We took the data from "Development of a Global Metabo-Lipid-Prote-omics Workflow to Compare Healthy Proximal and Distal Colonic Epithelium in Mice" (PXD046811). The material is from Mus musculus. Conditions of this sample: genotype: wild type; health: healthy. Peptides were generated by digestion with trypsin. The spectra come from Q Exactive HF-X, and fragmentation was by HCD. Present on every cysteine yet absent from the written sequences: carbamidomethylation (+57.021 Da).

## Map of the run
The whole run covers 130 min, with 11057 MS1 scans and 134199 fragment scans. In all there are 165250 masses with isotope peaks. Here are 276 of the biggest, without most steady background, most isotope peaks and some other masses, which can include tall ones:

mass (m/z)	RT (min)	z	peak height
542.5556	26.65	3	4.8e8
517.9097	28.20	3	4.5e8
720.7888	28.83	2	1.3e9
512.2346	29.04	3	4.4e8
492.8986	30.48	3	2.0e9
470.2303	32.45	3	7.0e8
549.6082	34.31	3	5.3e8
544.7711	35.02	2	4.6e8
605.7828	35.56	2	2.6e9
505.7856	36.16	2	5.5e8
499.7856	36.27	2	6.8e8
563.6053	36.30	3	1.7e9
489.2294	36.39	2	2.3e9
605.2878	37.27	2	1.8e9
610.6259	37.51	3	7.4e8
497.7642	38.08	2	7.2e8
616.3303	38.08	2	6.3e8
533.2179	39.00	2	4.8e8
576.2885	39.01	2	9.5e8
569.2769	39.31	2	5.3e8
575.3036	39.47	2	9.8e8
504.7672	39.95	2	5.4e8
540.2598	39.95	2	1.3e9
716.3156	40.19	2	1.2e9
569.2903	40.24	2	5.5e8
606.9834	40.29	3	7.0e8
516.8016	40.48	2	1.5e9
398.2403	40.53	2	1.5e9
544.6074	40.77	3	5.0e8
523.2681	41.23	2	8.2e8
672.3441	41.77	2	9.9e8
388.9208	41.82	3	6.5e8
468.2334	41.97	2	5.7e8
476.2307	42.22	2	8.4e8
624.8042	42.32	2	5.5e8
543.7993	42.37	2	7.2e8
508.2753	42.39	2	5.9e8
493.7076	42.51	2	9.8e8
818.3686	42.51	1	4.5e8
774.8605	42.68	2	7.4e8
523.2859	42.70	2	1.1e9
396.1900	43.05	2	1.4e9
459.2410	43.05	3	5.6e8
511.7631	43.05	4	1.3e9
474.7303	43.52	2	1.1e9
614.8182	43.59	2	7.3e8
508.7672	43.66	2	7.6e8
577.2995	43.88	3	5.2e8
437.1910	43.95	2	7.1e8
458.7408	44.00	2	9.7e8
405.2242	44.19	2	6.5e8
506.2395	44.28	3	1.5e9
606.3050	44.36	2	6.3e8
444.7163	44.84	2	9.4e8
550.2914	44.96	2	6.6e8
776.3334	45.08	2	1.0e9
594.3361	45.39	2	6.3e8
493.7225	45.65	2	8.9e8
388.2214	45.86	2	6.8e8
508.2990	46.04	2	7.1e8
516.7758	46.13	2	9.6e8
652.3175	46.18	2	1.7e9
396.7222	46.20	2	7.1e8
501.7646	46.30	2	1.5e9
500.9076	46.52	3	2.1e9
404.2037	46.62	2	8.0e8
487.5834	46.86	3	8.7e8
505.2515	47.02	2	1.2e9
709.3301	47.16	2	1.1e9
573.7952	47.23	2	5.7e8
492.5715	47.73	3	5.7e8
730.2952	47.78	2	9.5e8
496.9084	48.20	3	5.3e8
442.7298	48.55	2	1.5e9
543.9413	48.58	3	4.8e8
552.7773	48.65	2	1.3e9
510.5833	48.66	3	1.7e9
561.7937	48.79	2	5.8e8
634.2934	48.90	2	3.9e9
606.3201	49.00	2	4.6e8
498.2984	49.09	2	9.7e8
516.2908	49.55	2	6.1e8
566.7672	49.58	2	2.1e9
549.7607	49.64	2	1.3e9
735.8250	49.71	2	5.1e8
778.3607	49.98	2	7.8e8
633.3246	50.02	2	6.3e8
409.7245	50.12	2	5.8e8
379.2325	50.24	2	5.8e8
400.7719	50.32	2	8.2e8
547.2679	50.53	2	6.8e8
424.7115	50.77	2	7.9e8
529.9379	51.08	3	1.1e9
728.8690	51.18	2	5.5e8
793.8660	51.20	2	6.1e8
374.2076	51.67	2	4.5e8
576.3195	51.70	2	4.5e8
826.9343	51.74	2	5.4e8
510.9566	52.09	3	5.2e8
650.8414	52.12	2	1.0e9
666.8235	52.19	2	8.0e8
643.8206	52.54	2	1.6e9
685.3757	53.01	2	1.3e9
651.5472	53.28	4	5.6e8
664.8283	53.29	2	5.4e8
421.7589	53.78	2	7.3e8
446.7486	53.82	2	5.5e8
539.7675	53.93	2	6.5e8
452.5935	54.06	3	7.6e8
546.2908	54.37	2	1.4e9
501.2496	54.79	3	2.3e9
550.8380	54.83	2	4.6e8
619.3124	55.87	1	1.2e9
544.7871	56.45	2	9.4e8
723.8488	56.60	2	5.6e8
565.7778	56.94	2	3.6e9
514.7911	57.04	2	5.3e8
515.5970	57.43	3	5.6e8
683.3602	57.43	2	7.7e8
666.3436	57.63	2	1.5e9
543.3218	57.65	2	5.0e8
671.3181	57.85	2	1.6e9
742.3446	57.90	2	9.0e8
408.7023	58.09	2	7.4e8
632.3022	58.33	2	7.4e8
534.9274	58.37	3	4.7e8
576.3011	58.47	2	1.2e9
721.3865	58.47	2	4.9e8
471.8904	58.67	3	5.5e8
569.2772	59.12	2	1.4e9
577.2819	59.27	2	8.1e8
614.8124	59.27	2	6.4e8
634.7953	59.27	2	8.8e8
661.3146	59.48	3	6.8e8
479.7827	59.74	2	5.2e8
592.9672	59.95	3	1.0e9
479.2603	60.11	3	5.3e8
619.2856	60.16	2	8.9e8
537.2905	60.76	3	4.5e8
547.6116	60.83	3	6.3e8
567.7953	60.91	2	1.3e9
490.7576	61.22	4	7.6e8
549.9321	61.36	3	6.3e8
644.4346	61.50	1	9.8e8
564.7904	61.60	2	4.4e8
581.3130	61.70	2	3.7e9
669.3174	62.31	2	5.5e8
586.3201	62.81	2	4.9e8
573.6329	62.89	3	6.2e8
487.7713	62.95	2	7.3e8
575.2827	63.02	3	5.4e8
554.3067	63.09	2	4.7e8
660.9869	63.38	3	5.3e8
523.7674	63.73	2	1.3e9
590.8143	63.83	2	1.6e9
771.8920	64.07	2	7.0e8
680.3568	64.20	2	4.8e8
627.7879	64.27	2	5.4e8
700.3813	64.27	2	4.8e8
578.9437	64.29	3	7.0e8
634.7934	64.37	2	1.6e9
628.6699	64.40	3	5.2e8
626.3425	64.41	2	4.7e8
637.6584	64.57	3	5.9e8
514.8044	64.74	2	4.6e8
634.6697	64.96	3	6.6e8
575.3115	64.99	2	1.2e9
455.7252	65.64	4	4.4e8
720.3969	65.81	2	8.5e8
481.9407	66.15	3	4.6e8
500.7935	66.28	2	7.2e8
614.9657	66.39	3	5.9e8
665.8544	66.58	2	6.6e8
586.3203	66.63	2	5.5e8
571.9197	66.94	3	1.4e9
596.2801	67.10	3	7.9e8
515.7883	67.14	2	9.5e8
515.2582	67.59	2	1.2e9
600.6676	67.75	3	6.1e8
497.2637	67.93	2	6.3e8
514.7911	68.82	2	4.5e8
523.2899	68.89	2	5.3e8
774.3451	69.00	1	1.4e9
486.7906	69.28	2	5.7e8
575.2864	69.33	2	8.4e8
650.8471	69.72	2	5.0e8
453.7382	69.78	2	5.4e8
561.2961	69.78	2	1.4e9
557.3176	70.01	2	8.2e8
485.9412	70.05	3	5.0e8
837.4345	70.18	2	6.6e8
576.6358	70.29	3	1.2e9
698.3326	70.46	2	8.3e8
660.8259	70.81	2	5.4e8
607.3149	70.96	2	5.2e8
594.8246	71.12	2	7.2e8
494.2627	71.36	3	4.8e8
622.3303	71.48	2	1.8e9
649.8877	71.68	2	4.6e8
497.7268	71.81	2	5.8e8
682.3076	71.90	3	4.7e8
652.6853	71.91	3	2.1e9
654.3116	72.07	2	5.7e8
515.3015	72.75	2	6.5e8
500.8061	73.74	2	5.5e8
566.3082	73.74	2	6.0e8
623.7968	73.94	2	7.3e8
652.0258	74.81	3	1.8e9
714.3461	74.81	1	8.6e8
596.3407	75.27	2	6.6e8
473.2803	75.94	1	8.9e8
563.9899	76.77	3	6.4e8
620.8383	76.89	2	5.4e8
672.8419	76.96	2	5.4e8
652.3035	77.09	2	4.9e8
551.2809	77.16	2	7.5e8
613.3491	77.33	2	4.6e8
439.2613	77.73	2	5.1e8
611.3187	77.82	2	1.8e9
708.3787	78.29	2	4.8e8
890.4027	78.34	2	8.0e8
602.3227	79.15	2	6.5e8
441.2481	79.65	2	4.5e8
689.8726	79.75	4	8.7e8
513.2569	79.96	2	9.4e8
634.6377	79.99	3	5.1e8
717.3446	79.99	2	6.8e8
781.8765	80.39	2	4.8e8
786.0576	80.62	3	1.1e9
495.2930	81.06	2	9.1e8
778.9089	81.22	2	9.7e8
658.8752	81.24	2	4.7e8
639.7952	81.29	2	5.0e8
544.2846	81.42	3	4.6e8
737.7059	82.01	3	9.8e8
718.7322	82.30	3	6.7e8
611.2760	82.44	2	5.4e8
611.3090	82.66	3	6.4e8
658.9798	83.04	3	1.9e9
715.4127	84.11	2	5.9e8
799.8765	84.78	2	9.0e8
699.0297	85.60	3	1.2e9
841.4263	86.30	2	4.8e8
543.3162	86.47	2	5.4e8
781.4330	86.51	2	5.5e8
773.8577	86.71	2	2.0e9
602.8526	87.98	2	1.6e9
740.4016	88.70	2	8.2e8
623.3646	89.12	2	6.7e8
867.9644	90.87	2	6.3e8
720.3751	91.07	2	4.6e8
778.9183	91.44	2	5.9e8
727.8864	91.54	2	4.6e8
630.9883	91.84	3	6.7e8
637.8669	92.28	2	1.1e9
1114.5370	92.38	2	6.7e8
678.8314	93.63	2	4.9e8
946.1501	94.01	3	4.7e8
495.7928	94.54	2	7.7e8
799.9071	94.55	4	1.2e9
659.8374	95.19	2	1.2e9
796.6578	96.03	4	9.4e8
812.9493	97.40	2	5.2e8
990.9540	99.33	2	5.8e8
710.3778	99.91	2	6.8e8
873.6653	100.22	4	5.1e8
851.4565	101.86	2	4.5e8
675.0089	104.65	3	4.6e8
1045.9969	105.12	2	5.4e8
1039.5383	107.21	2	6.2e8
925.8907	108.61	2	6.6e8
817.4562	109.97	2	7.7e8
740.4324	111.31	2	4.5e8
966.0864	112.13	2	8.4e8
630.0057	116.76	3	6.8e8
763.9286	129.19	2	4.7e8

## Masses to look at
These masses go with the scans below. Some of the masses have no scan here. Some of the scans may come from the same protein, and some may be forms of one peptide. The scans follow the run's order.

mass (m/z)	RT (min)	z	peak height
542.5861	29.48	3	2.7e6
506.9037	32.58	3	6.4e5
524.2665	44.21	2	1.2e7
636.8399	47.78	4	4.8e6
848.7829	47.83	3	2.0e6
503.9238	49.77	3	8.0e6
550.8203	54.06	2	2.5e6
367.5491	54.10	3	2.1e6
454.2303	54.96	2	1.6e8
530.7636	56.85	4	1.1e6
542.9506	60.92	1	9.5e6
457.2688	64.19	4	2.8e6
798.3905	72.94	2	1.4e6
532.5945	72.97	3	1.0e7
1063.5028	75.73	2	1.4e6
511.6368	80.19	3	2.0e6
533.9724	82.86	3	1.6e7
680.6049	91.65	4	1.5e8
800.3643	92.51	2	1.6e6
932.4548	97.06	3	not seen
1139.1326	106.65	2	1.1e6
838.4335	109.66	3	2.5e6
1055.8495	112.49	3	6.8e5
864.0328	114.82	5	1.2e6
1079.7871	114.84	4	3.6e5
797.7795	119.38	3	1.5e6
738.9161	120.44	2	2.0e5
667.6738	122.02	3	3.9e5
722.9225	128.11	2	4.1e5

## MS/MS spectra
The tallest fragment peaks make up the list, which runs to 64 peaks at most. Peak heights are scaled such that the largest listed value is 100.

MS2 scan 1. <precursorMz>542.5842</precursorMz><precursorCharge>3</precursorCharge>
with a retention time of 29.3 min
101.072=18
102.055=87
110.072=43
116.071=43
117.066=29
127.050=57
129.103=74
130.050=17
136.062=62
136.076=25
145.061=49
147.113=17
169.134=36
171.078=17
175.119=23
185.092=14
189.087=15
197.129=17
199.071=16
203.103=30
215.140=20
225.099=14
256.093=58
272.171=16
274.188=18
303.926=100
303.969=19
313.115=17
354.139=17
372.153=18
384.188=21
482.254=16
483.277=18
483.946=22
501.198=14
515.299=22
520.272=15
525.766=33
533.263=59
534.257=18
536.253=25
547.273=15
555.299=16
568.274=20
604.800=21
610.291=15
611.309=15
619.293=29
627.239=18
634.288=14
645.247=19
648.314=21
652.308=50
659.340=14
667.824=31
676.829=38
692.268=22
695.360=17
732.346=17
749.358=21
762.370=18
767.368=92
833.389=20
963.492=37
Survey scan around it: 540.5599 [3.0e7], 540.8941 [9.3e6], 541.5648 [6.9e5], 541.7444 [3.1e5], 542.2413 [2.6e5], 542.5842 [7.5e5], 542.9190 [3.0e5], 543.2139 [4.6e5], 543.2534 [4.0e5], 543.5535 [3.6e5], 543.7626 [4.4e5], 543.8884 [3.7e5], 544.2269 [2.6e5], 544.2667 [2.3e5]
Fragment assignments: 116.071 -> y1 +P, 203.103 -> y2 +S, 767.368 -> y7, 384.188 -> y7++, 963.492 -> y9 +PV, 482.254 -> y9++, 525.766 -> y10++ +S, 604.800 -> y12++ +GT, 648.314 -> y13++ +S, 676.829 -> y14++ +G, 145.061 -> b2 +GS, 185.092 -> y2-H2O, 652.308 -> y6-H2O, 749.358 -> y7-H2O, 667.824 -> y14-H2O++, 732.346 -> y15-H2O++, 127.050 -> b2-H2O, 256.093 -> b3-H2O, 313.115 -> b4-H2O, 645.247 -> b8-H2O, 117.066 -> a2, 169.134 -> int(PV-CO), 171.078 -> int(TS-H2O), 189.087 -> int(TS), 197.129 -> int(PV), 225.099 -> int(SH), 102.055 -> imm. E, 110.072 -> imm. H
Peptide: GSEGSGTSPVPDKSHSP - confident
Protein: Small ribosomal subunit protein uS2m (Mrps2, Q924T2)

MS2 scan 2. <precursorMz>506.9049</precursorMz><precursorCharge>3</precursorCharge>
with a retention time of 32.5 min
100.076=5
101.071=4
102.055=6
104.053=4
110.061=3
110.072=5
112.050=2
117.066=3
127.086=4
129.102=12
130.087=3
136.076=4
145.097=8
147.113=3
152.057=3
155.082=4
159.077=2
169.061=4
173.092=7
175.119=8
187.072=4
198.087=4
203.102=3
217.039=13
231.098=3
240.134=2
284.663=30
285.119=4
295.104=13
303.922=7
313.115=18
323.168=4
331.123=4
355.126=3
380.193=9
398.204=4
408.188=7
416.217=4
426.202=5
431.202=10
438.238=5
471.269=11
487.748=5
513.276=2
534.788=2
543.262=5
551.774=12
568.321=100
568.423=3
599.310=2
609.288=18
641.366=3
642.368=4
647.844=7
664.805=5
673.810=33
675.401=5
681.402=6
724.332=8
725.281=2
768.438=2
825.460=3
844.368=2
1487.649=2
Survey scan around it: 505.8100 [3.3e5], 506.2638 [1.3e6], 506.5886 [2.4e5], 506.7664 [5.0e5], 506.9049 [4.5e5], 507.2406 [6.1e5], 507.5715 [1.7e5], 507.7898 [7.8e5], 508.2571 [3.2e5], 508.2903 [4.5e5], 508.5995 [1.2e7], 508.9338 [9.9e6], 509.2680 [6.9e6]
Fragment assignments: 175.119 -> y1 +R, 323.168 -> y5++, 431.202 -> y7++ +SE, 487.748 -> y8++ +L, 551.774 -> y9++ +Q, 609.288 -> y10++ +D, 673.810 -> y11++ +E, 724.332 -> y12++ +T, 173.092 -> b2 +AT, 844.368 -> y7-NH3, 543.262 -> y9-NH3++, 664.805 -> y11-H2O++, 155.082 -> b2-H2O, 145.097 -> a2, 101.071 -> imm. Q, 102.055 -> imm. E
Peptide: ATEDQLSERPCGR - confident
Protein: Rho guanine nucleotide exchange factor 6 (Arhgef6, Q8K4I3)
Probably mixed in: EGGSLPPQAR/2 at m/z 506.26, with 187.072 -> b2, 331.123 -> b4, 471.269 -> y4, 568.321 -> y5, 681.402 -> y6, 768.438 -> y7, 825.460 -> y8

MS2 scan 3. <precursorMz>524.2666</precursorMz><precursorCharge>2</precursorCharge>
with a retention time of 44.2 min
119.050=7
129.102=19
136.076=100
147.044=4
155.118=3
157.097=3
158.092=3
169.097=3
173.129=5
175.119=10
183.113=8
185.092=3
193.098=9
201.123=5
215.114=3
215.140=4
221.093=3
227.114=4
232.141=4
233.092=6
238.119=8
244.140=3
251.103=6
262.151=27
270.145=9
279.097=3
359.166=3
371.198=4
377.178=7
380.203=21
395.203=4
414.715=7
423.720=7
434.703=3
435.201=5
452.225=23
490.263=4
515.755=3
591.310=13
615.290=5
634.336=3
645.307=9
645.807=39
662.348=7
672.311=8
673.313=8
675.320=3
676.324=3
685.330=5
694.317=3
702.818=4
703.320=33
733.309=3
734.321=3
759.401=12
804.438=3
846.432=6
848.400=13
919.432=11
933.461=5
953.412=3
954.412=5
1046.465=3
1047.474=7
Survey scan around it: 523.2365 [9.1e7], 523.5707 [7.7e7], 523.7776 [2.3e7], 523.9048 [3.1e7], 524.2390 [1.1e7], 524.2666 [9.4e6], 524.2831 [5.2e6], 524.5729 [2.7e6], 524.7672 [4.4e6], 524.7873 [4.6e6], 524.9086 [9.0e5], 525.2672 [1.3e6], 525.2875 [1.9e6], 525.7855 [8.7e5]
Fragment assignments: 175.119 -> y1 +R, 685.330 -> y5, 848.400 -> y6 +Y, 919.432 -> y7 +A, 158.092 -> y1-NH3, 183.113 -> b2-NH3, 515.755 -> precursor-NH3++, 136.076 -> imm. Y
Peptide: KAYAEFYR - confident
Protein: Cytochrome c oxidase subunit 6C (Cox6c, Q9CPQ1)
Probably mixed in: YDSRPGGYGYGYGR/3 at m/z 523.24, with 232.141 -> y2, 279.097 -> b2, 395.203 -> y3, 452.225 -> y4, 615.290 -> y5, 672.311 -> y6, 953.412 -> b9, 1046.465 -> y10

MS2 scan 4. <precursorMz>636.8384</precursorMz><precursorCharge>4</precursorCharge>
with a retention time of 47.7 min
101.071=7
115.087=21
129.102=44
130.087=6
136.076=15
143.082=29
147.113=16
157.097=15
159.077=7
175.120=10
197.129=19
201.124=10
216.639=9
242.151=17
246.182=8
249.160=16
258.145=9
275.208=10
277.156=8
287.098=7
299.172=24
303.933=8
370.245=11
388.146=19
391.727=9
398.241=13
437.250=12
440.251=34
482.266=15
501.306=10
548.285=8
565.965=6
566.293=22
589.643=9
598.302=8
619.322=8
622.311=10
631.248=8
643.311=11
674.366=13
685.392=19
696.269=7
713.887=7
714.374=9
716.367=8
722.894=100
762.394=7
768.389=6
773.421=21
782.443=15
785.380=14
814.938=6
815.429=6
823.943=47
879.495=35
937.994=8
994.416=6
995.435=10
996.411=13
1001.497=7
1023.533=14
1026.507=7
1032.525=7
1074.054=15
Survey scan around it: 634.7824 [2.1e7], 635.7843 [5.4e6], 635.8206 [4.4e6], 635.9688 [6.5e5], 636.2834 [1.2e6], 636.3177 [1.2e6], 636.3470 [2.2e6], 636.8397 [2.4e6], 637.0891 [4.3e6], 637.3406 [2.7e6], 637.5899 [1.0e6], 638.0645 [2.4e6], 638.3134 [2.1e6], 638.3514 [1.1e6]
Fragment assignments: 147.113 -> y1 +K, 275.208 -> y2 +K, 501.306 -> y4 +PE, 685.392 -> y6 +PS, 782.443 -> y7 +P, 391.727 -> y7++, 879.495 -> y8 +P, 440.251 -> y8++, 674.366 -> y12++, 722.894 -> y13++ +P, 482.266 -> y13+++, 773.421 -> y14++ +T, 823.943 -> y15++ +T, 937.994 -> y17++ +DI, 1023.533 -> y19++ +GN, 1074.054 -> y20++ +T, 716.367 -> y20+++, 143.082 -> b2 +AA, 242.151 -> b3 +V, 299.172 -> b4 +G, 398.241 -> b5 +V, 785.380 -> b9, 129.102 -> y1-H2O, 130.087 -> y1-NH3, 713.887 -> y13-H2O++, 714.374 -> y13-NH3++, 814.938 -> y15-H2O++, 815.429 -> y15-NH3++, 115.087 -> a2, 370.245 -> a5, 157.097 -> int(VG), 159.077 -> int(TG), 201.124 -> int(VT), 258.145 -> int(KE), 287.098 -> int(GND), 388.146 -> int(TGND), 437.250 -> int(PPNK), 566.293 -> int(PPNKE)
Peptide: AAVGVTGNDITTPPNKEPPPSPEKK - confident
Protein: Microtubule-associated protein 4 (Map4, P27546)

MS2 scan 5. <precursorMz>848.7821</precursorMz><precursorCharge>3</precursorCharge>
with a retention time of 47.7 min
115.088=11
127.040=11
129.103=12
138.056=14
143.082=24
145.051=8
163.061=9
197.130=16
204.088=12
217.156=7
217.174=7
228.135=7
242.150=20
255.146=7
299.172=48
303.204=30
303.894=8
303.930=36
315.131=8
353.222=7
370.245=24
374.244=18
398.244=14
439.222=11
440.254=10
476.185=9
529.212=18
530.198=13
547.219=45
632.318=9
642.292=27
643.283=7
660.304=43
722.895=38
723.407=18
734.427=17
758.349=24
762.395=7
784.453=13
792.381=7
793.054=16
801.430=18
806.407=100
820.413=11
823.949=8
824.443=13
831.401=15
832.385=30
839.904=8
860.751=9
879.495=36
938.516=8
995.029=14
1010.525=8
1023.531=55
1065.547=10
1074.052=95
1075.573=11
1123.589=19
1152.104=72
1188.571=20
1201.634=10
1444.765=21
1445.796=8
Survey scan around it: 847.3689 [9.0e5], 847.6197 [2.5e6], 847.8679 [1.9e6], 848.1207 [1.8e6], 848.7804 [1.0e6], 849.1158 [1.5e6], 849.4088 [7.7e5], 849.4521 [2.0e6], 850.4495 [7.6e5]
The same neutral mass as scan 4, at another charge and at about the same time. Recurring here: that scan's b4, b5, y8, y8++, y13++, y15++, y19++ and y20++.
Fragment assignments: 879.495 -> y8, 440.254 -> y8++, 1444.765 -> y13, 722.895 -> y13++, 823.949 -> y15++ +TT, 995.029 -> y18++ +NDI, 1023.531 -> y19++ +G, 1074.052 -> y20++ +T, 1123.589 -> y21++ +V, 1152.104 -> y22++ +G, 1201.634 -> y23++ +V, 801.430 -> y23+++, 143.082 -> b2 +AA, 242.150 -> b3 +V, 299.172 -> b4 +G, 398.244 -> b5 +V, 129.103 -> y1-H2O, 1065.547 -> y20-NH3++, 115.088 -> a2, 370.245 -> a5, 228.135 -> int(AVG)
Peptide: AAVGVTGNDITTPPNKEPPPSPEKK - probable
Protein: Microtubule-associated protein 4 (Map4, P27546)

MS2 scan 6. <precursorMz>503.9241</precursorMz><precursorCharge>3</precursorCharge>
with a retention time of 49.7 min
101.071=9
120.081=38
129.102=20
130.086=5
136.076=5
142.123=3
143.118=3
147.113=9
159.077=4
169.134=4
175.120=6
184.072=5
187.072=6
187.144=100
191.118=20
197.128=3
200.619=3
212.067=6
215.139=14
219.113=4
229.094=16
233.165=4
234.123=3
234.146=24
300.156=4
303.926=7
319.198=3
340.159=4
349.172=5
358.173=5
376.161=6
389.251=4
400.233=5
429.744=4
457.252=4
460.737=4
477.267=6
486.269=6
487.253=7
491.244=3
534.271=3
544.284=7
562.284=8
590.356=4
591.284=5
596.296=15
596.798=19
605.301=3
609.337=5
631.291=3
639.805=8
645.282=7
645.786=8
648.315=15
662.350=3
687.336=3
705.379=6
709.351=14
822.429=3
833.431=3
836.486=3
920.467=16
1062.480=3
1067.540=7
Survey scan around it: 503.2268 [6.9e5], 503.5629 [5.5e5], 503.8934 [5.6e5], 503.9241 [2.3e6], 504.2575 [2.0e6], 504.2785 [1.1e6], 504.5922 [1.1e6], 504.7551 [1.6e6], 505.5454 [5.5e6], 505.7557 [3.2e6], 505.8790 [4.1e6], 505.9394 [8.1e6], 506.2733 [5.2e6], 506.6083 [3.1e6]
Fragment assignments: 147.113 -> y1 +K, 234.146 -> y2 +S, 349.172 -> y3 +D, 477.267 -> y4 +K, 590.356 -> y5 +I, 705.379 -> y6 +D, 833.431 -> y7 +Q, 920.467 -> y8 +S, 460.737 -> y8++, 1067.540 -> y9 +F, 534.271 -> y9++, 648.315 -> y11++ +NN, 215.139 -> b2 +TI, 129.102 -> y1-H2O, 130.086 -> y1-NH3, 639.805 -> y11-NH3++, 197.128 -> b2-H2O, 187.144 -> a2, 229.094 -> int(NN), 376.161 -> int(NNF), 101.071 -> imm. Q, 120.081 -> imm. F
Peptide: TINNFSQDIKDSK - confident
Protein: Plastin-1 (Pls1, Q3V0K9)

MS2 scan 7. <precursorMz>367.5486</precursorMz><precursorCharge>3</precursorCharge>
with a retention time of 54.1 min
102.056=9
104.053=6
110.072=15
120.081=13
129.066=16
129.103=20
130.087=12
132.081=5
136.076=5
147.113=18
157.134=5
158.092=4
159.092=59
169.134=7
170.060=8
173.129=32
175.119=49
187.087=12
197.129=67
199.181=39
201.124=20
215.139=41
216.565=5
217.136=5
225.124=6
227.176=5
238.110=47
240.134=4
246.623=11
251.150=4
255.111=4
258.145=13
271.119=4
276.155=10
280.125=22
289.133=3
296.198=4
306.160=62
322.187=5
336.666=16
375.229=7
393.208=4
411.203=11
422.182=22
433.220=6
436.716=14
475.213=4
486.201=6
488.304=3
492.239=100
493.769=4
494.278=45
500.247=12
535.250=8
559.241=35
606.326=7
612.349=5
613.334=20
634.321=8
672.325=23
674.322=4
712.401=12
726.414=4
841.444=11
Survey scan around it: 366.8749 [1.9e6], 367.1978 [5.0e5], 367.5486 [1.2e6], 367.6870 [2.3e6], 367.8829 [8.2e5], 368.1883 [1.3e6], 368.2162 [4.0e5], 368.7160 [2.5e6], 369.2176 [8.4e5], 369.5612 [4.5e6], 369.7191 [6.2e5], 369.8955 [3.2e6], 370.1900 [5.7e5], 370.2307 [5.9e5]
Fragment assignments: 147.113 -> y1 +K, 276.155 -> y2 +E, 375.229 -> y3 +V, 488.304 -> y4 +L, 494.278 -> y8++, 613.334 -> b5, 726.414 -> b6 +L, 129.103 -> y1-H2O, 130.087 -> y1-NH3, 258.145 -> y2-H2O, 201.124 -> a2, 102.056 -> imm. E
Peptide: IDRLDLVEK - probable
Protein: Extracellular superoxide dismutase [Cu-Zn] (Sod3, O09164)

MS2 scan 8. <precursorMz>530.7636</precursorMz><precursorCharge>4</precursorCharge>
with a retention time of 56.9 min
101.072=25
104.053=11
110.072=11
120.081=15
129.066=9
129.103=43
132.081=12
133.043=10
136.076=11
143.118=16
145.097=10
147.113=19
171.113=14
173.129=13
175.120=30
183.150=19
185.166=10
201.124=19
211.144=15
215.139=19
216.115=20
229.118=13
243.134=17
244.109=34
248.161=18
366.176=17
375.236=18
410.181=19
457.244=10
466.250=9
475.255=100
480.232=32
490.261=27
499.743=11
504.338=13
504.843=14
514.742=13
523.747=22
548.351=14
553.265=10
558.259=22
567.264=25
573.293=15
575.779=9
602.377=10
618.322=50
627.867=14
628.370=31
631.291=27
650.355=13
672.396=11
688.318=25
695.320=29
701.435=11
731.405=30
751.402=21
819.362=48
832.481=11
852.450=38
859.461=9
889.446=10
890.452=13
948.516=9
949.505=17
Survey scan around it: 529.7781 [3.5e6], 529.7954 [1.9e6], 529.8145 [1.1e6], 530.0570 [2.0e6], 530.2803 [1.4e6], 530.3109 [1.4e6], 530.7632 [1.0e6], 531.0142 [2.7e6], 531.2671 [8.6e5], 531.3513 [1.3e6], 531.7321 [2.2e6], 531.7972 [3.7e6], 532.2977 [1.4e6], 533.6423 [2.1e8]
Fragment assignments: 175.120 -> y1 +R, 375.236 -> y3 +SL, 490.261 -> y4 +D, 618.322 -> y5 +Q, 731.405 -> y6 +L, 859.461 -> y7 +Q, 480.232 -> b8++, 523.747 -> b9++ +S, 567.264 -> b10++ +S, 631.291 -> b11++ +Q, 695.320 -> b12++ +Q, 514.742 -> b9-H2O++, 558.259 -> b10-H2O++, 457.244 -> int(SQQL), 101.072 -> imm. Q
Peptide: RREDSLSDSSQQLQDSLR - confident
Protein: ELKS/Rab6-interacting/CAST family member 1 (Erc1, Q99MI1)

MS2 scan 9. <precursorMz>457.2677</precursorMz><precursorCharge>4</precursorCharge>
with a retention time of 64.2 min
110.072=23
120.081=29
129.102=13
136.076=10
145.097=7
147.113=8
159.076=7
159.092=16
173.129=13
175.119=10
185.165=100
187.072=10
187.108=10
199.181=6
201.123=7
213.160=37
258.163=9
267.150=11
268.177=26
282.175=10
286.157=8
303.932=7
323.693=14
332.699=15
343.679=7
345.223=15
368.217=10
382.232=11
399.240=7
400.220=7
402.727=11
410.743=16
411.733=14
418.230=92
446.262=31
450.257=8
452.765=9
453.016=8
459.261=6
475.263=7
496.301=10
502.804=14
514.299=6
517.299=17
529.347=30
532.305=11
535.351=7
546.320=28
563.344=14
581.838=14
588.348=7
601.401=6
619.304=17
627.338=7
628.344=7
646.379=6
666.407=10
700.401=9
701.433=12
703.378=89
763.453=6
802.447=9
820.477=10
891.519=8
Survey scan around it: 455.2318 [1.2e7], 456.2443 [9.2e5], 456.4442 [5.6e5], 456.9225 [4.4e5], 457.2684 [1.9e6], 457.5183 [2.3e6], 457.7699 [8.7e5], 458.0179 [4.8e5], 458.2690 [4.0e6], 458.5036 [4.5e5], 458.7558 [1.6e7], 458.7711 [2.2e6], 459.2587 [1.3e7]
Fragment assignments: 175.119 -> y1 +R, 345.223 -> y3 +LG, 529.347 -> y5 +AI, 666.407 -> y6 +H, 763.453 -> y7 +P, 382.232 -> y7++, 820.477 -> y8 +G, 410.743 -> y8++, 891.519 -> y9 +A, 446.262 -> y9++, 502.804 -> y10++ +L, 546.320 -> y11++ +S, 581.838 -> y12++ +A, 450.257 -> b4, 563.344 -> b5 +L, 282.175 -> b5++, 332.699 -> b6++ +T, 368.217 -> b7++ +A, 411.733 -> b8++ +S, 532.305 -> b11++ +LAG, 646.379 -> b6-H2O, 323.693 -> b6-H2O++, 402.727 -> b8-H2O++, 452.765 -> precursor-H2O++++, 453.016 -> precursor-NH3++++, 110.072 -> imm. H
Peptide: HRVGLTASLAGPHAILGR - confident
Protein: Extracellular superoxide dismutase [Cu-Zn] (Sod3, O09164)

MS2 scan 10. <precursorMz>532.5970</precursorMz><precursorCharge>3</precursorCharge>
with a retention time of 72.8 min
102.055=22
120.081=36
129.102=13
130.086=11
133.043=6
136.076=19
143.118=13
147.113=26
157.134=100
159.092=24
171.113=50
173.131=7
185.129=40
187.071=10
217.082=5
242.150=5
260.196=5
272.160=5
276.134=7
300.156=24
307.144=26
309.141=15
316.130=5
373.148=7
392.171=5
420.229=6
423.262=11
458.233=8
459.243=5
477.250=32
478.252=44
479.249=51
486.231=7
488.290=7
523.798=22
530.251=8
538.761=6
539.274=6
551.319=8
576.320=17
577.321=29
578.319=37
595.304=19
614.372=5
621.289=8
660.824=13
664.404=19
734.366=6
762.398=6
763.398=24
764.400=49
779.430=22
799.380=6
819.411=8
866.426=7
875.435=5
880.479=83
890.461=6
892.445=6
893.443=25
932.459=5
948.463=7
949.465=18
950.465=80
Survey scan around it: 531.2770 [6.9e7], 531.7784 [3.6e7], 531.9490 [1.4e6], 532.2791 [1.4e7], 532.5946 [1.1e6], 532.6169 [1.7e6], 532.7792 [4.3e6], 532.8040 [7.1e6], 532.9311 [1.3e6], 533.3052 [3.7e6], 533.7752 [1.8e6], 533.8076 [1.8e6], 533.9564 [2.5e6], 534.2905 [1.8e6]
Fragment assignments: 392.171 -> y3 +GCR, 819.411 -> y7, 948.463 -> y8 +E, 538.761 -> y9++ +Q, 595.304 -> y10++ +L, 660.824 -> y11++ +M, 276.134 -> b3 +AGF, 530.251 -> y9-NH3++, 102.055 -> imm. E, 120.081 -> imm. F, 133.043 -> imm. C(cam)
Peptide: AGFMLQEADKLGCR - probable
Protein: Plastin-1 (Pls1, Q3V0K9)
Probably mixed in: LGEWVGLCK/2 at m/z 531.28, with 147.113 -> y1, 171.113 -> b2, 300.156 -> b3, 307.144 -> y2, 420.229 -> y3, 477.250 -> y4, 486.231 -> b4, 576.320 -> y5, 762.398 -> y6

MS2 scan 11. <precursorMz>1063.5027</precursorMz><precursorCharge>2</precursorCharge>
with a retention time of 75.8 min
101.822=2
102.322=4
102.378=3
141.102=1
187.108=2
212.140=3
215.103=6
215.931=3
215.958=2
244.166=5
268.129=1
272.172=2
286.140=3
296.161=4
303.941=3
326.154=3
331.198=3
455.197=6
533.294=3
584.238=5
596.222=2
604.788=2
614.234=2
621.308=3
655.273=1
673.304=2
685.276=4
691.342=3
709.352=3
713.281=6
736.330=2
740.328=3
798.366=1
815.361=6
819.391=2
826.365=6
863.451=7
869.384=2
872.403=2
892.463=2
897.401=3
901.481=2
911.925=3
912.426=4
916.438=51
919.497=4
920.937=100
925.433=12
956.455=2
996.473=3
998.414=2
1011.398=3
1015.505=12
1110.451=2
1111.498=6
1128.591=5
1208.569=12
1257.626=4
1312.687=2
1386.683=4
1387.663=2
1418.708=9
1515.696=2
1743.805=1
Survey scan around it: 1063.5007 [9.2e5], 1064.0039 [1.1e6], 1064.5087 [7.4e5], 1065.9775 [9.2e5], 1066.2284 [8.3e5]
Fragment assignments: 244.166 -> y2 +PK, 331.198 -> y3 +S, 533.294 -> y5 +TT, 819.391 -> y8 +GND, 916.438 -> y9 +P, 1015.505 -> y10 +V, 1128.591 -> y11 +I, 1257.626 -> y12 +E, 1386.683 -> y13 +E, 1743.805 -> y16 +PME, 872.403 -> y16++, 920.937 -> y17++ +P, 956.455 -> y18++ +A, 215.103 -> b2 +DV, 286.140 -> b3 +A, 740.328 -> b7, 998.414 -> b9 +EE, 1111.498 -> b10 +I, 911.925 -> y17-H2O++, 912.426 -> y17-NH3++, 268.129 -> b3-H2O, 187.108 -> a2, 326.154 -> int(PPM), 455.197 -> int(PPME), 584.238 -> int(PPMEE), 713.281 -> int(PPMEEE)
Peptide: DVAPPMEEEIVPGNDTTSPK - confident
Protein: Microtubule-associated protein 4 (Map4, P27546)

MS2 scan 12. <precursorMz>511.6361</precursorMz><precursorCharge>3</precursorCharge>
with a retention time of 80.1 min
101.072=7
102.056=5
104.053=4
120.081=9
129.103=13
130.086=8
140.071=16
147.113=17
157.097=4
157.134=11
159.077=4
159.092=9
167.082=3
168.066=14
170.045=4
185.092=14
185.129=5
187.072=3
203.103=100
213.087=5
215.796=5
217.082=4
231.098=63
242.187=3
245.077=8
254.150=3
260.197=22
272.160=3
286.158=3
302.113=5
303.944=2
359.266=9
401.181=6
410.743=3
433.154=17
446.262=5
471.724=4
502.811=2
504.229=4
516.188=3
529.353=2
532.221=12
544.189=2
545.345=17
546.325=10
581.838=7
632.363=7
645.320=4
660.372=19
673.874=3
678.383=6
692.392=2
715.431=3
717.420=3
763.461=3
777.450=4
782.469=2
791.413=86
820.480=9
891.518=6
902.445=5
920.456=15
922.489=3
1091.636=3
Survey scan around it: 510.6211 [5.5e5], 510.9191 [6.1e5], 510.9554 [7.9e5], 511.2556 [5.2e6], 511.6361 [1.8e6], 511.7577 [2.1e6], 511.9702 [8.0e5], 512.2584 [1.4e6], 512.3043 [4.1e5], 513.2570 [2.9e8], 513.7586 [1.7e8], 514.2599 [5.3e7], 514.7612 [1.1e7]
Against scan 9, the neutral mass is about 293.16 Da lighter. Recurring here: that scan's y7, y8, y8++, y9, y9++, y10++, y11++ and y12++. Shifted by that mass: that scan's b4 to 157.097 (b2 here).
Fragment assignments: 529.353 -> y5, 763.461 -> y7 +PH, 820.480 -> y8 +G, 410.743 -> y8++, 891.518 -> y9 +A, 446.262 -> y9++, 502.811 -> y10++ +L, 1091.636 -> y11 +S, 546.325 -> y11++, 581.838 -> y12++ +A, 632.363 -> y13++ +T, 717.420 -> y15++ +GL, 157.097 -> b2 +VG, 129.103 -> a2, 242.187 -> a3
Peptide: VGLTASLAGPHAILGR - probable
Protein: Extracellular superoxide dismutase [Cu-Zn] (Sod3, O09164)
Probably mixed in: TEMDWVLK/2 at m/z 511.26, with 147.113 -> y1, 231.098 -> b2, 260.197 -> y2, 359.266 -> y3, 545.345 -> y4, 660.372 -> y5, 791.413 -> y6, 920.456 -> y7

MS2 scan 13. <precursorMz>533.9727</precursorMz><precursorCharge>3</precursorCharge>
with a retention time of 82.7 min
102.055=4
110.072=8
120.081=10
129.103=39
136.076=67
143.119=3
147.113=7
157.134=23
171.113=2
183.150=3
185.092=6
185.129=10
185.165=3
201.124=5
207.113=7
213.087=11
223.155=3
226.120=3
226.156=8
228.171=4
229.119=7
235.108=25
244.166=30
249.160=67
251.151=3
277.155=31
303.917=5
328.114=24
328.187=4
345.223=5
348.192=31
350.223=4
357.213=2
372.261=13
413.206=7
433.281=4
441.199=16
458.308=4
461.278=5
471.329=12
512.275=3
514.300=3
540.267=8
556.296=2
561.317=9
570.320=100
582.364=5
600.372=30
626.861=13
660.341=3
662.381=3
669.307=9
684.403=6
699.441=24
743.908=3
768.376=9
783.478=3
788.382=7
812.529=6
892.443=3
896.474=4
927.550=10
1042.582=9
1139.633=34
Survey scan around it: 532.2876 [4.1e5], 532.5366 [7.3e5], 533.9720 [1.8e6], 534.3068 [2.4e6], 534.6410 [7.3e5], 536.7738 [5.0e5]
Fragment assignments: 147.113 -> y1 +K, 244.166 -> y2 +P, 372.261 -> y3 +K, 471.329 -> y4 +V, 600.372 -> y5 +E, 699.441 -> y6 +V, 350.223 -> y6++, 812.529 -> y7 +L, 927.550 -> y8 +D, 1042.582 -> y9 +D, 1139.633 -> y10 +P, 570.320 -> y10++, 626.861 -> y11++ +L, 662.381 -> y12++ +A, 743.908 -> y13++ +Y, 277.155 -> b2 +IY, 348.192 -> b3 +A, 461.278 -> b4 +L, 788.382 -> b7 +PDD, 129.103 -> y1-H2O, 226.156 -> y2-H2O, 582.364 -> y5-H2O, 561.317 -> y10-H2O++, 249.160 -> a2, 433.281 -> a4, 157.134 -> int(AL-CO), 185.092 -> int(PD-CO), 185.129 -> int(AL), 201.124 -> int(DL-CO), 207.113 -> int(YA-CO), 213.087 -> int(PD), 228.171 -> int(VK), 229.119 -> int(DL), 235.108 -> int(YA), 328.114 -> int(PDD), 328.187 -> int(DLV), 357.213 -> int(EVK), 441.199 -> int(LPDD), 540.267 -> int(PDDLV), 669.307 -> int(PDDLVE), 102.055 -> imm. E, 136.076 -> imm. Y
Peptide: IYALPDDLVEVKPK - confident
Protein: Plastin-1 (Pls1, Q3V0K9)

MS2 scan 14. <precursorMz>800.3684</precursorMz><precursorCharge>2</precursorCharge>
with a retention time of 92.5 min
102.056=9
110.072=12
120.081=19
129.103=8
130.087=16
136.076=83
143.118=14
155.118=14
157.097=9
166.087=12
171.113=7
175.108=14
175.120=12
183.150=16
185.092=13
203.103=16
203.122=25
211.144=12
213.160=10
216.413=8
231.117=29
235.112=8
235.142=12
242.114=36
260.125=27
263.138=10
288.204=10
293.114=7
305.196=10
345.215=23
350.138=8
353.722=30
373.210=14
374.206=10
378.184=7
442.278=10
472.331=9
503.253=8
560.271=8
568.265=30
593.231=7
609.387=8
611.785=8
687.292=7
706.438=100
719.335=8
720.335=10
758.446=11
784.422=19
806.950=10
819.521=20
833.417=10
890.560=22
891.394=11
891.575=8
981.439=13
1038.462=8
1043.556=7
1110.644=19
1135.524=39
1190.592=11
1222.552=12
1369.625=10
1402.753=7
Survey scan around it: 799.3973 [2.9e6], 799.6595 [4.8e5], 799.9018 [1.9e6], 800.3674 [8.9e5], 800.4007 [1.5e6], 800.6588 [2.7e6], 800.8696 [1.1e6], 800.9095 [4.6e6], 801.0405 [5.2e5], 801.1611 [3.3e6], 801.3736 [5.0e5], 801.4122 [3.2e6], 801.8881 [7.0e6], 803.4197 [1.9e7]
Fragment assignments: 175.120 -> y1 +R, 593.231 -> y4 +EEC, 891.394 -> y7 +GQI, 1038.462 -> y8 +F, 1135.524 -> y9 +P, 568.265 -> y9++, 1222.552 -> y10 +S, 611.785 -> y10++, 1369.625 -> y11 +F, 231.117 -> b2 +VM, 378.184 -> b3 +F, 203.122 -> a2, 102.056 -> imm. E, 120.081 -> imm. F
Peptide: VMFSPFGQIEECR - confident
Protein: CUGBP Elav-like family member 2 (Celf2, Q9Z0H4)
Probably mixed in: TTGIVM(ox)DSGDGVTHTVPIYEGYALPHAILR/4 at m/z 800.66, with 203.103 -> b2, 260.125 -> b3, 288.204 -> y2, 373.210 -> b4, 609.387 -> y5, 706.438 -> y6, 819.521 -> y7, 890.560 -> y8, 1110.644 -> y10, 1402.753 -> y12

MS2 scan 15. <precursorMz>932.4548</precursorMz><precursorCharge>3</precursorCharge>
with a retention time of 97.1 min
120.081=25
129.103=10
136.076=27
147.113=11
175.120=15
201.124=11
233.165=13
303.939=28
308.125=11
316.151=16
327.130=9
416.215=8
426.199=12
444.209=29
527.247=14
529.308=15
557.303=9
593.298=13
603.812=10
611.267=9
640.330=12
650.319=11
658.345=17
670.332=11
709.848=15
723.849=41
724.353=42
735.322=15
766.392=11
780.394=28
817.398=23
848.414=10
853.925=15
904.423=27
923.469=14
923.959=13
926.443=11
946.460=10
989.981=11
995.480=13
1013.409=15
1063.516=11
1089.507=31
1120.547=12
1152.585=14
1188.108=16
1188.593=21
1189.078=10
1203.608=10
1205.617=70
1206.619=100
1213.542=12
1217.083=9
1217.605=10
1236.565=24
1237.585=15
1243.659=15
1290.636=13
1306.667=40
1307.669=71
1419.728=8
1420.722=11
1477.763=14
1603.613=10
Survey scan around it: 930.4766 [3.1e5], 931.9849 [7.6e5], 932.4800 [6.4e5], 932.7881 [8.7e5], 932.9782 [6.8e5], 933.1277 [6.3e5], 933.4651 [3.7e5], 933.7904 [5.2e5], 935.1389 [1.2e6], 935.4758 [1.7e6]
Fragment assignments: 147.113 -> y1 +K, 904.423 -> y9, 1089.507 -> y11 +GQ, 1236.565 -> y12 +F, 1063.516 -> y19++, 1188.593 -> y21++ +HL, 1217.083 -> y22++ +G, 1290.636 -> y23++ +F, 670.332 -> b7, 817.398 -> b8 +F, 593.298 -> b11++ +RPD, 650.319 -> b12++ +N, 723.849 -> b13++ +F, 780.394 -> b14++ +I, 853.925 -> b15++ +F, 946.460 -> b17++ +GQ, 989.981 -> b18++ +S, 129.103 -> y1-H2O, 201.124 -> y2-NH3, 444.209 -> y9-NH3++, 926.443 -> precursor-H2O+++, 327.130 -> int(PDN), 120.081 -> imm. F, 724.353 -> b13++ isotope
Peptide: SGAFGHLFRPDNFIFGQSGAGNNWAK - confident
Protein: Tubulin beta-3 chain (Tubb3, Q9ERD7)
Probably mixed in: LSDAGITPLFLTSQEDR/2 at m/z 931.98, with 175.120 -> y1, 316.151 -> b3, 658.345 -> b7, 735.322 -> y6, 848.414 -> y7, 995.480 -> y8, 1205.617 -> y10, 1306.667 -> y11

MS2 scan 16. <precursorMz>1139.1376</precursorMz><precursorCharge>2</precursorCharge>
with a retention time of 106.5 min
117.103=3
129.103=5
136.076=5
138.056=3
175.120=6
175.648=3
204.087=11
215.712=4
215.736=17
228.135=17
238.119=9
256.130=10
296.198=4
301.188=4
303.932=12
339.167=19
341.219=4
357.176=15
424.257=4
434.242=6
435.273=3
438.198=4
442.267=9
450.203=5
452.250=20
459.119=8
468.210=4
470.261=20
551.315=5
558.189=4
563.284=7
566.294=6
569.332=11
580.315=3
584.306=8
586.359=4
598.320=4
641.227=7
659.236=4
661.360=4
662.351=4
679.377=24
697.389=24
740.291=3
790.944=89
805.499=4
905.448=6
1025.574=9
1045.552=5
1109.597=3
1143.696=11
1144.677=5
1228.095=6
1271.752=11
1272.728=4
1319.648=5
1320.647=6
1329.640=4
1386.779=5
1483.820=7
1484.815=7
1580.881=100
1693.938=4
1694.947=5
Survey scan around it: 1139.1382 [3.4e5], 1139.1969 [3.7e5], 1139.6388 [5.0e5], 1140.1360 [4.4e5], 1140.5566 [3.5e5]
Fragment assignments: 175.120 -> y1 +R, 435.273 -> y3 +LF, 805.499 -> y7, 1143.696 -> y10 +PQI, 1271.752 -> y11 +Q, 1386.779 -> y12 +D, 1483.820 -> y13 +P, 1580.881 -> y14 +P, 790.944 -> y14++, 1025.574 -> y19++, 228.135 -> b2 +VQ, 584.306 -> b6, 697.389 -> b7 +L, 566.294 -> b6-H2O, 679.377 -> b7-H2O, 238.119 -> int(PSA-H2O), 256.130 -> int(PSA), 357.176 -> int(PSAT), 438.198 -> int(PPDQ), 470.261 -> int(PSATL), 1484.815 -> y13 isotope
Peptide: VQPSATLPPDQPQITGLVLFR - confident
Protein: Extracellular superoxide dismutase [Cu-Zn] (Sod3, O09164)

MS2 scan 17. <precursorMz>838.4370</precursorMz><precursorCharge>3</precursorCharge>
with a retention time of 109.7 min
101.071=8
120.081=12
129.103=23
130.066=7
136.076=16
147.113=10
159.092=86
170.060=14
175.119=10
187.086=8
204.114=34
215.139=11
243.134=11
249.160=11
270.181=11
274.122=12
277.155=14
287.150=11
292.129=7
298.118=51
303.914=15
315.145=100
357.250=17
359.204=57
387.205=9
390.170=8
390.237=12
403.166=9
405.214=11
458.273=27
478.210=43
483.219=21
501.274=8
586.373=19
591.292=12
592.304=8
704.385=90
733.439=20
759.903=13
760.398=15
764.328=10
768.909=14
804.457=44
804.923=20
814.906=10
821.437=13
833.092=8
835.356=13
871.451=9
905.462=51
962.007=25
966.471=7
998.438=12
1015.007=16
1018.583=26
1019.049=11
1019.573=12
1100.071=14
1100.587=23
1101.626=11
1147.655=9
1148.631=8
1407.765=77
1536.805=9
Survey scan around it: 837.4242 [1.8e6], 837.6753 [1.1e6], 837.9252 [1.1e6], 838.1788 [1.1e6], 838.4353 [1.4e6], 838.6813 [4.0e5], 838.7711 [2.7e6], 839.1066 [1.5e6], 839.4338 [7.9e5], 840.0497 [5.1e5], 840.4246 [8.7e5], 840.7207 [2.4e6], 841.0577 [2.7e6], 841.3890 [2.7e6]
Fragment assignments: 175.119 -> y1 +R, 359.204 -> y3 +PS, 458.273 -> y4 +V, 586.373 -> y5 +K, 733.439 -> y6 +F, 1147.655 -> y10, 1407.765 -> y12 +PY, 1536.805 -> y13 +E, 768.909 -> y13++, 905.462 -> y16++ +MAA, 962.007 -> y17++ +L, 1100.071 -> y19++ +YL, 315.145 -> b2 +WQ, 478.210 -> b3 +Y, 591.292 -> b4 +L, 704.385 -> b5 +L, 759.903 -> y13-H2O++, 760.398 -> y13-NH3++, 298.118 -> b2-NH3, 287.150 -> a2, 215.139 -> int(TI), 249.160 -> int(YL-CO), 274.122 -> int(MAA), 277.155 -> int(YL), 292.129 -> int(QY), 387.205 -> int(LMAA), 390.170 -> int(EPY), 390.237 -> int(YLL), 403.166 -> int(MAAE), 405.214 -> int(QYL), 101.071 -> imm. Q, 120.081 -> imm. F, 136.076 -> imm. Y, 159.092 -> imm. W
Peptide: WQYLLMAAEPYETIAFKVPSR - confident
Protein: Splicing factor 3A subunit 2 (Sf3a2, Q62203)

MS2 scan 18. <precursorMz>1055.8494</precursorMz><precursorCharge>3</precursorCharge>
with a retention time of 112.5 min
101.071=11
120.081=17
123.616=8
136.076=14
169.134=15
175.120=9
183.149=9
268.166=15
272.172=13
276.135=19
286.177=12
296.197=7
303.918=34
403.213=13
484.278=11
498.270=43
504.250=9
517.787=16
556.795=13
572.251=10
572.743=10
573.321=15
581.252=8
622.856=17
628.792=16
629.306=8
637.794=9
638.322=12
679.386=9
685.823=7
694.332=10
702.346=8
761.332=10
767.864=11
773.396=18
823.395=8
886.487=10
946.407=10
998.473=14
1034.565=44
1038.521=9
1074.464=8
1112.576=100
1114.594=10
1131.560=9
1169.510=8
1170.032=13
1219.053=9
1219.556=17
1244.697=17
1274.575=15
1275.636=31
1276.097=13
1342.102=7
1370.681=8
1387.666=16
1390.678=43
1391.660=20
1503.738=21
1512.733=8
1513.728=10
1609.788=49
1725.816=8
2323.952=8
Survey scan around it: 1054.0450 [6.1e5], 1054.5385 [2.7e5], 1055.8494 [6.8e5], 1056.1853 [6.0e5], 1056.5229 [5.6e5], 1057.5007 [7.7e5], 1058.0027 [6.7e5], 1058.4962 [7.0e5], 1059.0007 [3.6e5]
Fragment assignments: 175.120 -> y1 +R, 272.172 -> y2 +P, 403.213 -> y3 +M, 573.321 -> y5 +GI, 773.396 -> y7 +AE, 886.487 -> y8 +I, 1112.576 -> y10 +PE, 556.795 -> y10++, 1275.636 -> y11 +Y, 638.322 -> y11++, 1390.678 -> y12 +D, 1503.738 -> y13 +I, 761.332 -> b6, 946.407 -> b8 +GQ, 1074.464 -> b9 +Q, 581.252 -> b10++ +S, 1274.575 -> b11 +L, 637.794 -> b11++, 1387.666 -> b12 +L, 694.332 -> b12++, 767.864 -> b13++ +F, 629.306 -> y11-H2O++, 572.251 -> b10-H2O++, 572.743 -> b10-NH3++, 628.792 -> b11-H2O++, 685.823 -> b12-NH3++, 823.395 -> b14-NH3++, 101.071 -> a1, 276.135 -> int(FQ), 120.081 -> imm. F, 136.076 -> imm. Y
Peptide: QRDTEMGQQSLLFQIDYPEIAEGIMPR - confident
Protein: Splicing factor 3A subunit 2 (Sf3a2, Q62203)

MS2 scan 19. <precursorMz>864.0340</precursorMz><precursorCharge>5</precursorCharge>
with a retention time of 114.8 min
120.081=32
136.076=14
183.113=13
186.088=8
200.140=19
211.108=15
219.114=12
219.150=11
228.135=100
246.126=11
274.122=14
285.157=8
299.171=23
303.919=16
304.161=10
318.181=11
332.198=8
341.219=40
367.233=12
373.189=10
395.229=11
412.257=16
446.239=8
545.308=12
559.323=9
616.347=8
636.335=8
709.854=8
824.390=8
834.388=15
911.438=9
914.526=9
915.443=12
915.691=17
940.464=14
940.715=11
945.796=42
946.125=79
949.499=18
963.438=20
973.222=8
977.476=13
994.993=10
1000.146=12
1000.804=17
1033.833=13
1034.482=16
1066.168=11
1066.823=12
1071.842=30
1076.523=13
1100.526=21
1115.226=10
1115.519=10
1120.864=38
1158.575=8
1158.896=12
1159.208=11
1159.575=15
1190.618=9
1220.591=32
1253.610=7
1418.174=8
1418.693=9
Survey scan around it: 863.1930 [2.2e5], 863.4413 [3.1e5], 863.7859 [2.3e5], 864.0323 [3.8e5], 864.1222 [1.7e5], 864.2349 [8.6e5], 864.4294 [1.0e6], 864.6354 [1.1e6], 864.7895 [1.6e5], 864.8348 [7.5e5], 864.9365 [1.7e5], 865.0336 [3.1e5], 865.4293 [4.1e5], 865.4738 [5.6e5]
Fragment assignments: 304.161 -> y2 +ER, 834.388 -> y7, 963.438 -> y8 +E, 1076.523 -> y9 +L, 1100.526 -> y19++, 1418.174 -> y24++, 945.796 -> y24+++, 1000.146 -> y25+++ +Y, 1033.833 -> y26+++ +T, 1071.842 -> y27+++ +N, 1120.864 -> y28+++ +F, 1158.575 -> y29+++ +L, 228.135 -> b2 +LN, 341.219 -> b3 +L, 412.257 -> b4 +A, 559.323 -> b5 +F, 994.993 -> b17++, 211.108 -> b2-NH3, 395.229 -> b4-NH3, 200.140 -> a2, 186.088 -> int(AN), 219.114 -> int(AF), 246.126 -> int(CL-CO), 274.122 -> int(CL), 285.157 -> int(VAN), 299.171 -> int(NLA), 318.181 -> int(AFV), 332.198 -> int(LAF), 446.239 -> int(NLAF), 120.081 -> imm. F, 136.076 -> imm. Y, 946.125 -> y24+++ isotope
Peptide: LNLAFVANLFNTYPCLHKPDNNDIDLNLLEGESKEER - probable
Protein: Plastin-1 (Pls1, Q3V0K9)

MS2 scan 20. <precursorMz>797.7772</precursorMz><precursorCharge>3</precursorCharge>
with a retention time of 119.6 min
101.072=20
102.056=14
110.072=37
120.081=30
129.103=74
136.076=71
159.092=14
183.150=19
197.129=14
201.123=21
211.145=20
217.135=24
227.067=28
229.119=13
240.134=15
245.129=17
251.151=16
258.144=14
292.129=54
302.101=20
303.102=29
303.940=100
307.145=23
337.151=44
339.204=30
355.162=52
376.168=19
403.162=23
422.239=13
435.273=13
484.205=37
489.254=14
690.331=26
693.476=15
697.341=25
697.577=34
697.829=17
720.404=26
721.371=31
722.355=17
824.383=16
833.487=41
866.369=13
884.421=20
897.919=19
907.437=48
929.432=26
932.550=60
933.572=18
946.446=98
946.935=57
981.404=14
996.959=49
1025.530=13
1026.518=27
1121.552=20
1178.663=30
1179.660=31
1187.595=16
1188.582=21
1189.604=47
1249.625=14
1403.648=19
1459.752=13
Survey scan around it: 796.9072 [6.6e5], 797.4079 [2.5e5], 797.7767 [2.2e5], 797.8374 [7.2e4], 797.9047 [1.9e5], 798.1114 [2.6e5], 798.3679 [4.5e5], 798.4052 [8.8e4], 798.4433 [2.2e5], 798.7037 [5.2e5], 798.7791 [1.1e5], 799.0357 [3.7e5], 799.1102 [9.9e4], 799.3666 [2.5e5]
Fragment assignments: 907.437 -> y7, 1121.552 -> y9 +TL, 1249.625 -> y10 +Q, 1459.752 -> y12 +PL, 251.151 -> b2 +LH, 435.273 -> b4 +LA, 720.404 -> b7 +IGD, 833.487 -> b8 +I, 932.550 -> b9 +V, 129.103 -> y1-H2O, 721.371 -> y12-H2O++, 101.072 -> imm. Q, 102.056 -> imm. E, 110.072 -> imm. H, 159.092 -> imm. W
Peptide: LHLAIGDIVPLQTLWMENTVK - probable
Protein: Methionyl-tRNA formyltransferase, mitochondrial (Mtfmt, Q9D799)

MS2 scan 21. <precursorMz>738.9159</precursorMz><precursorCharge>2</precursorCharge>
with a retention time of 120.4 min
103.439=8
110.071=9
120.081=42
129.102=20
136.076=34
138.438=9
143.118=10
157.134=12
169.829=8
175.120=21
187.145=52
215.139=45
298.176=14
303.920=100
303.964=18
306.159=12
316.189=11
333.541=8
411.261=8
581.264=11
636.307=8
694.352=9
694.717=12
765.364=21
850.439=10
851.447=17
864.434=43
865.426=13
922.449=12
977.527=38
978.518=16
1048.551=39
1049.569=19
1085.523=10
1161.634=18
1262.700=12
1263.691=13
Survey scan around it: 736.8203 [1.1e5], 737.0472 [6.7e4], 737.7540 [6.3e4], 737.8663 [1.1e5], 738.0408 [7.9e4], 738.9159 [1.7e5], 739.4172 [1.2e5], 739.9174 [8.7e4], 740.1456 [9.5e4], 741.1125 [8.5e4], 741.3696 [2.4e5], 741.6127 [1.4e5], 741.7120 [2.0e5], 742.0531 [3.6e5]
Fragment assignments: 175.120 -> y1 +R, 306.159 -> y2 +M, 765.364 -> y5 +W(diox)QL, 864.434 -> y6 +V, 977.527 -> y7 +L, 1048.551 -> y8 +A, 1161.634 -> y9 +L, 1262.700 -> y10 +T, 215.139 -> b2 +TL, 316.189 -> b3 +T, 298.176 -> b3-H2O, 411.261 -> b4-H2O, 187.145 -> a2
Peptide: TLTLALVW(diox)QLMR - probable
Protein: Plastin-1 (Pls1, Q3V0K9) (or a close relative)

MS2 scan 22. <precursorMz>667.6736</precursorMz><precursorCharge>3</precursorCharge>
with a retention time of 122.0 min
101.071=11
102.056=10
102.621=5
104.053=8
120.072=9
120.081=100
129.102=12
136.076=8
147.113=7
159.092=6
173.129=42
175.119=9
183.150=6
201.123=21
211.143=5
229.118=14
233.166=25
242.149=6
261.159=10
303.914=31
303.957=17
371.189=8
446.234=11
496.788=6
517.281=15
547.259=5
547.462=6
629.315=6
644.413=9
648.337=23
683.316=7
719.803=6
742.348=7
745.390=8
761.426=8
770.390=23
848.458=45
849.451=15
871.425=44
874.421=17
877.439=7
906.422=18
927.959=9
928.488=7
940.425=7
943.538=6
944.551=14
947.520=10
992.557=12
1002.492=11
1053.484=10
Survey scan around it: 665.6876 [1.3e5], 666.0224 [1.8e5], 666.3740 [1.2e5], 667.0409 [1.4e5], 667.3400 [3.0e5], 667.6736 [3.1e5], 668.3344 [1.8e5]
Fragment assignments: 147.113 -> y1 +K, 761.426 -> y6, 848.458 -> y7 +S, 947.520 -> y8 +V, 648.337 -> b6, 906.422 -> b8 +EE, 1053.484 -> b9 +F, 129.102 -> y1-H2O, 101.071 -> imm. Q, 102.056 -> imm. E, 104.053 -> imm. M, 120.081 -> imm. F
Peptide: DGKISFEEFVSLMQELK with an M+1 precursor - probable
Protein: Plastin-1 (Pls1, Q3V0K9)

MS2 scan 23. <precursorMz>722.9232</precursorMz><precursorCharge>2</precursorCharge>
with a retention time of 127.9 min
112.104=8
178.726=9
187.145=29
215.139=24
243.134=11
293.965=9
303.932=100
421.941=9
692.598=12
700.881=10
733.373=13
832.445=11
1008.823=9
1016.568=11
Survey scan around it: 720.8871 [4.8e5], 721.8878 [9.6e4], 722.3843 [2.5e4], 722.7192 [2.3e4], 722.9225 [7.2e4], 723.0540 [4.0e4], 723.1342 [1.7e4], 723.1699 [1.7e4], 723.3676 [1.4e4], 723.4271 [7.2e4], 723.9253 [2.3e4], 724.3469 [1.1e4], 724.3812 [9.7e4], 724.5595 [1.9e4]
Against scan 21, this peptide measures about 31.99 Da lighter. The peaks in common include scan 21's b2. Shifted by that mass: that scan's y5 to 733.373, y6 to 832.445, y8 to 1016.568.
Fragment assignments: 733.373 -> y5, 832.445 -> y6 +V, 1016.568 -> y8 +AL, 215.139 -> b2 +TL, 187.145 -> a2
Peptide: TLTLALVWQLMR - probable
Protein: Plastin-1 (Pls1, Q3V0K9) (or a close relative)

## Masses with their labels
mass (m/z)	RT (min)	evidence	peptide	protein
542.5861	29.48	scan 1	GSEGSGTSPVPDKSHSP	Mrps2
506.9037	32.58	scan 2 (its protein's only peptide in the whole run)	ATEDQLSERPCGR	Arhgef6 (rests on one peptide)
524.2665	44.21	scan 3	KAYAEFYR	Cox6c
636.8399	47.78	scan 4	AAVGVTGNDITTPPNKEPPPSPEKK	Map4
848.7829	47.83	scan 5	AAVGVTGNDITTPPNKEPPPSPEKK	Map4
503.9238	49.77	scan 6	TINNFSQDIKDSK	Pls1
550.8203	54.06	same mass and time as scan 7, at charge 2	IDRLDLVEK	Sod3
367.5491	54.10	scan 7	IDRLDLVEK	Sod3
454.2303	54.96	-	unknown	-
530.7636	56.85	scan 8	RREDSLSDSSQQLQDSLR	Erc1
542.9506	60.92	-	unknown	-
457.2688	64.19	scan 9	HRVGLTASLAGPHAILGR	Sod3
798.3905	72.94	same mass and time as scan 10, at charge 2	AGFMLQEADKLGCR	Pls1
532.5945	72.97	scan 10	AGFMLQEADKLGCR	Pls1
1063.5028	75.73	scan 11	DVAPPMEEEIVPGNDTTSPK	Map4
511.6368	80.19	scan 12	VGLTASLAGPHAILGR	Sod3
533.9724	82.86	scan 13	IYALPDDLVEVKPK	Pls1
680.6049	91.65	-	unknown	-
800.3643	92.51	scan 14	VMFSPFGQIEECR	Celf2
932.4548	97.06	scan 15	SGAFGHLFRPDNFIFGQSGAGNNWAK	Tubb3
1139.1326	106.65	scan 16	VQPSATLPPDQPQITGLVLFR	Sod3
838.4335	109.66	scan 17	WQYLLMAAEPYETIAFKVPSR	Sf3a2
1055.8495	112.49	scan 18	QRDTEMGQQSLLFQIDYPEIAEGIMPR	Sf3a2
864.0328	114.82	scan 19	LNLAFVANLFNTYPCLHKPDNNDIDLNLLEGESKEER	Pls1
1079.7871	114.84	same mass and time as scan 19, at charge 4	LNLAFVANLFNTYPCLHKPDNNDIDLNLLEGESKEER	Pls1
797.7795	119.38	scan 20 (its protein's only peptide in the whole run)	LHLAIGDIVPLQTLWMENTVK	Mtfmt (rests on one peptide)
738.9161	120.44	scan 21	TLTLALVW(diox)QLMR	Pls1 (or a close relative)
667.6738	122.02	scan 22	DGKISFEEFVSLMQELK with an M+1 precursor	Pls1
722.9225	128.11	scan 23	TLTLALVWQLMR	Pls1 (or a close relative)

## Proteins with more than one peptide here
- Scans 4, 5 and 11: 2 peptides of Microtubule-associated protein 4 (Map4, P27546). These scans cover residues 328-347 and 647-671 of its 1125 residues.
- Scans 6, 10, 13, 19, 21, 22 and 23: 6 peptides of Plastin-1 (Pls1, Q3V0K9). These scans cover residues 68-84, 287-299, 336-349, 364-400, 491-502 and 599-612 of its 630 residues. 1 of the peptides could also come from a close relative.
- Scans 7, 9, 12 and 16: 4 peptides of Extracellular superoxide dismutase [Cu-Zn] (Sod3, O09164). These scans cover residues 39-47, 79-99 and 173-190 of its 251 residues.
- Scans 17 and 18: 2 peptides of Splicing factor 3A subunit 2 (Sf3a2, Q62203). These scans cover residues 122-148 and 166-186 of its 475 residues.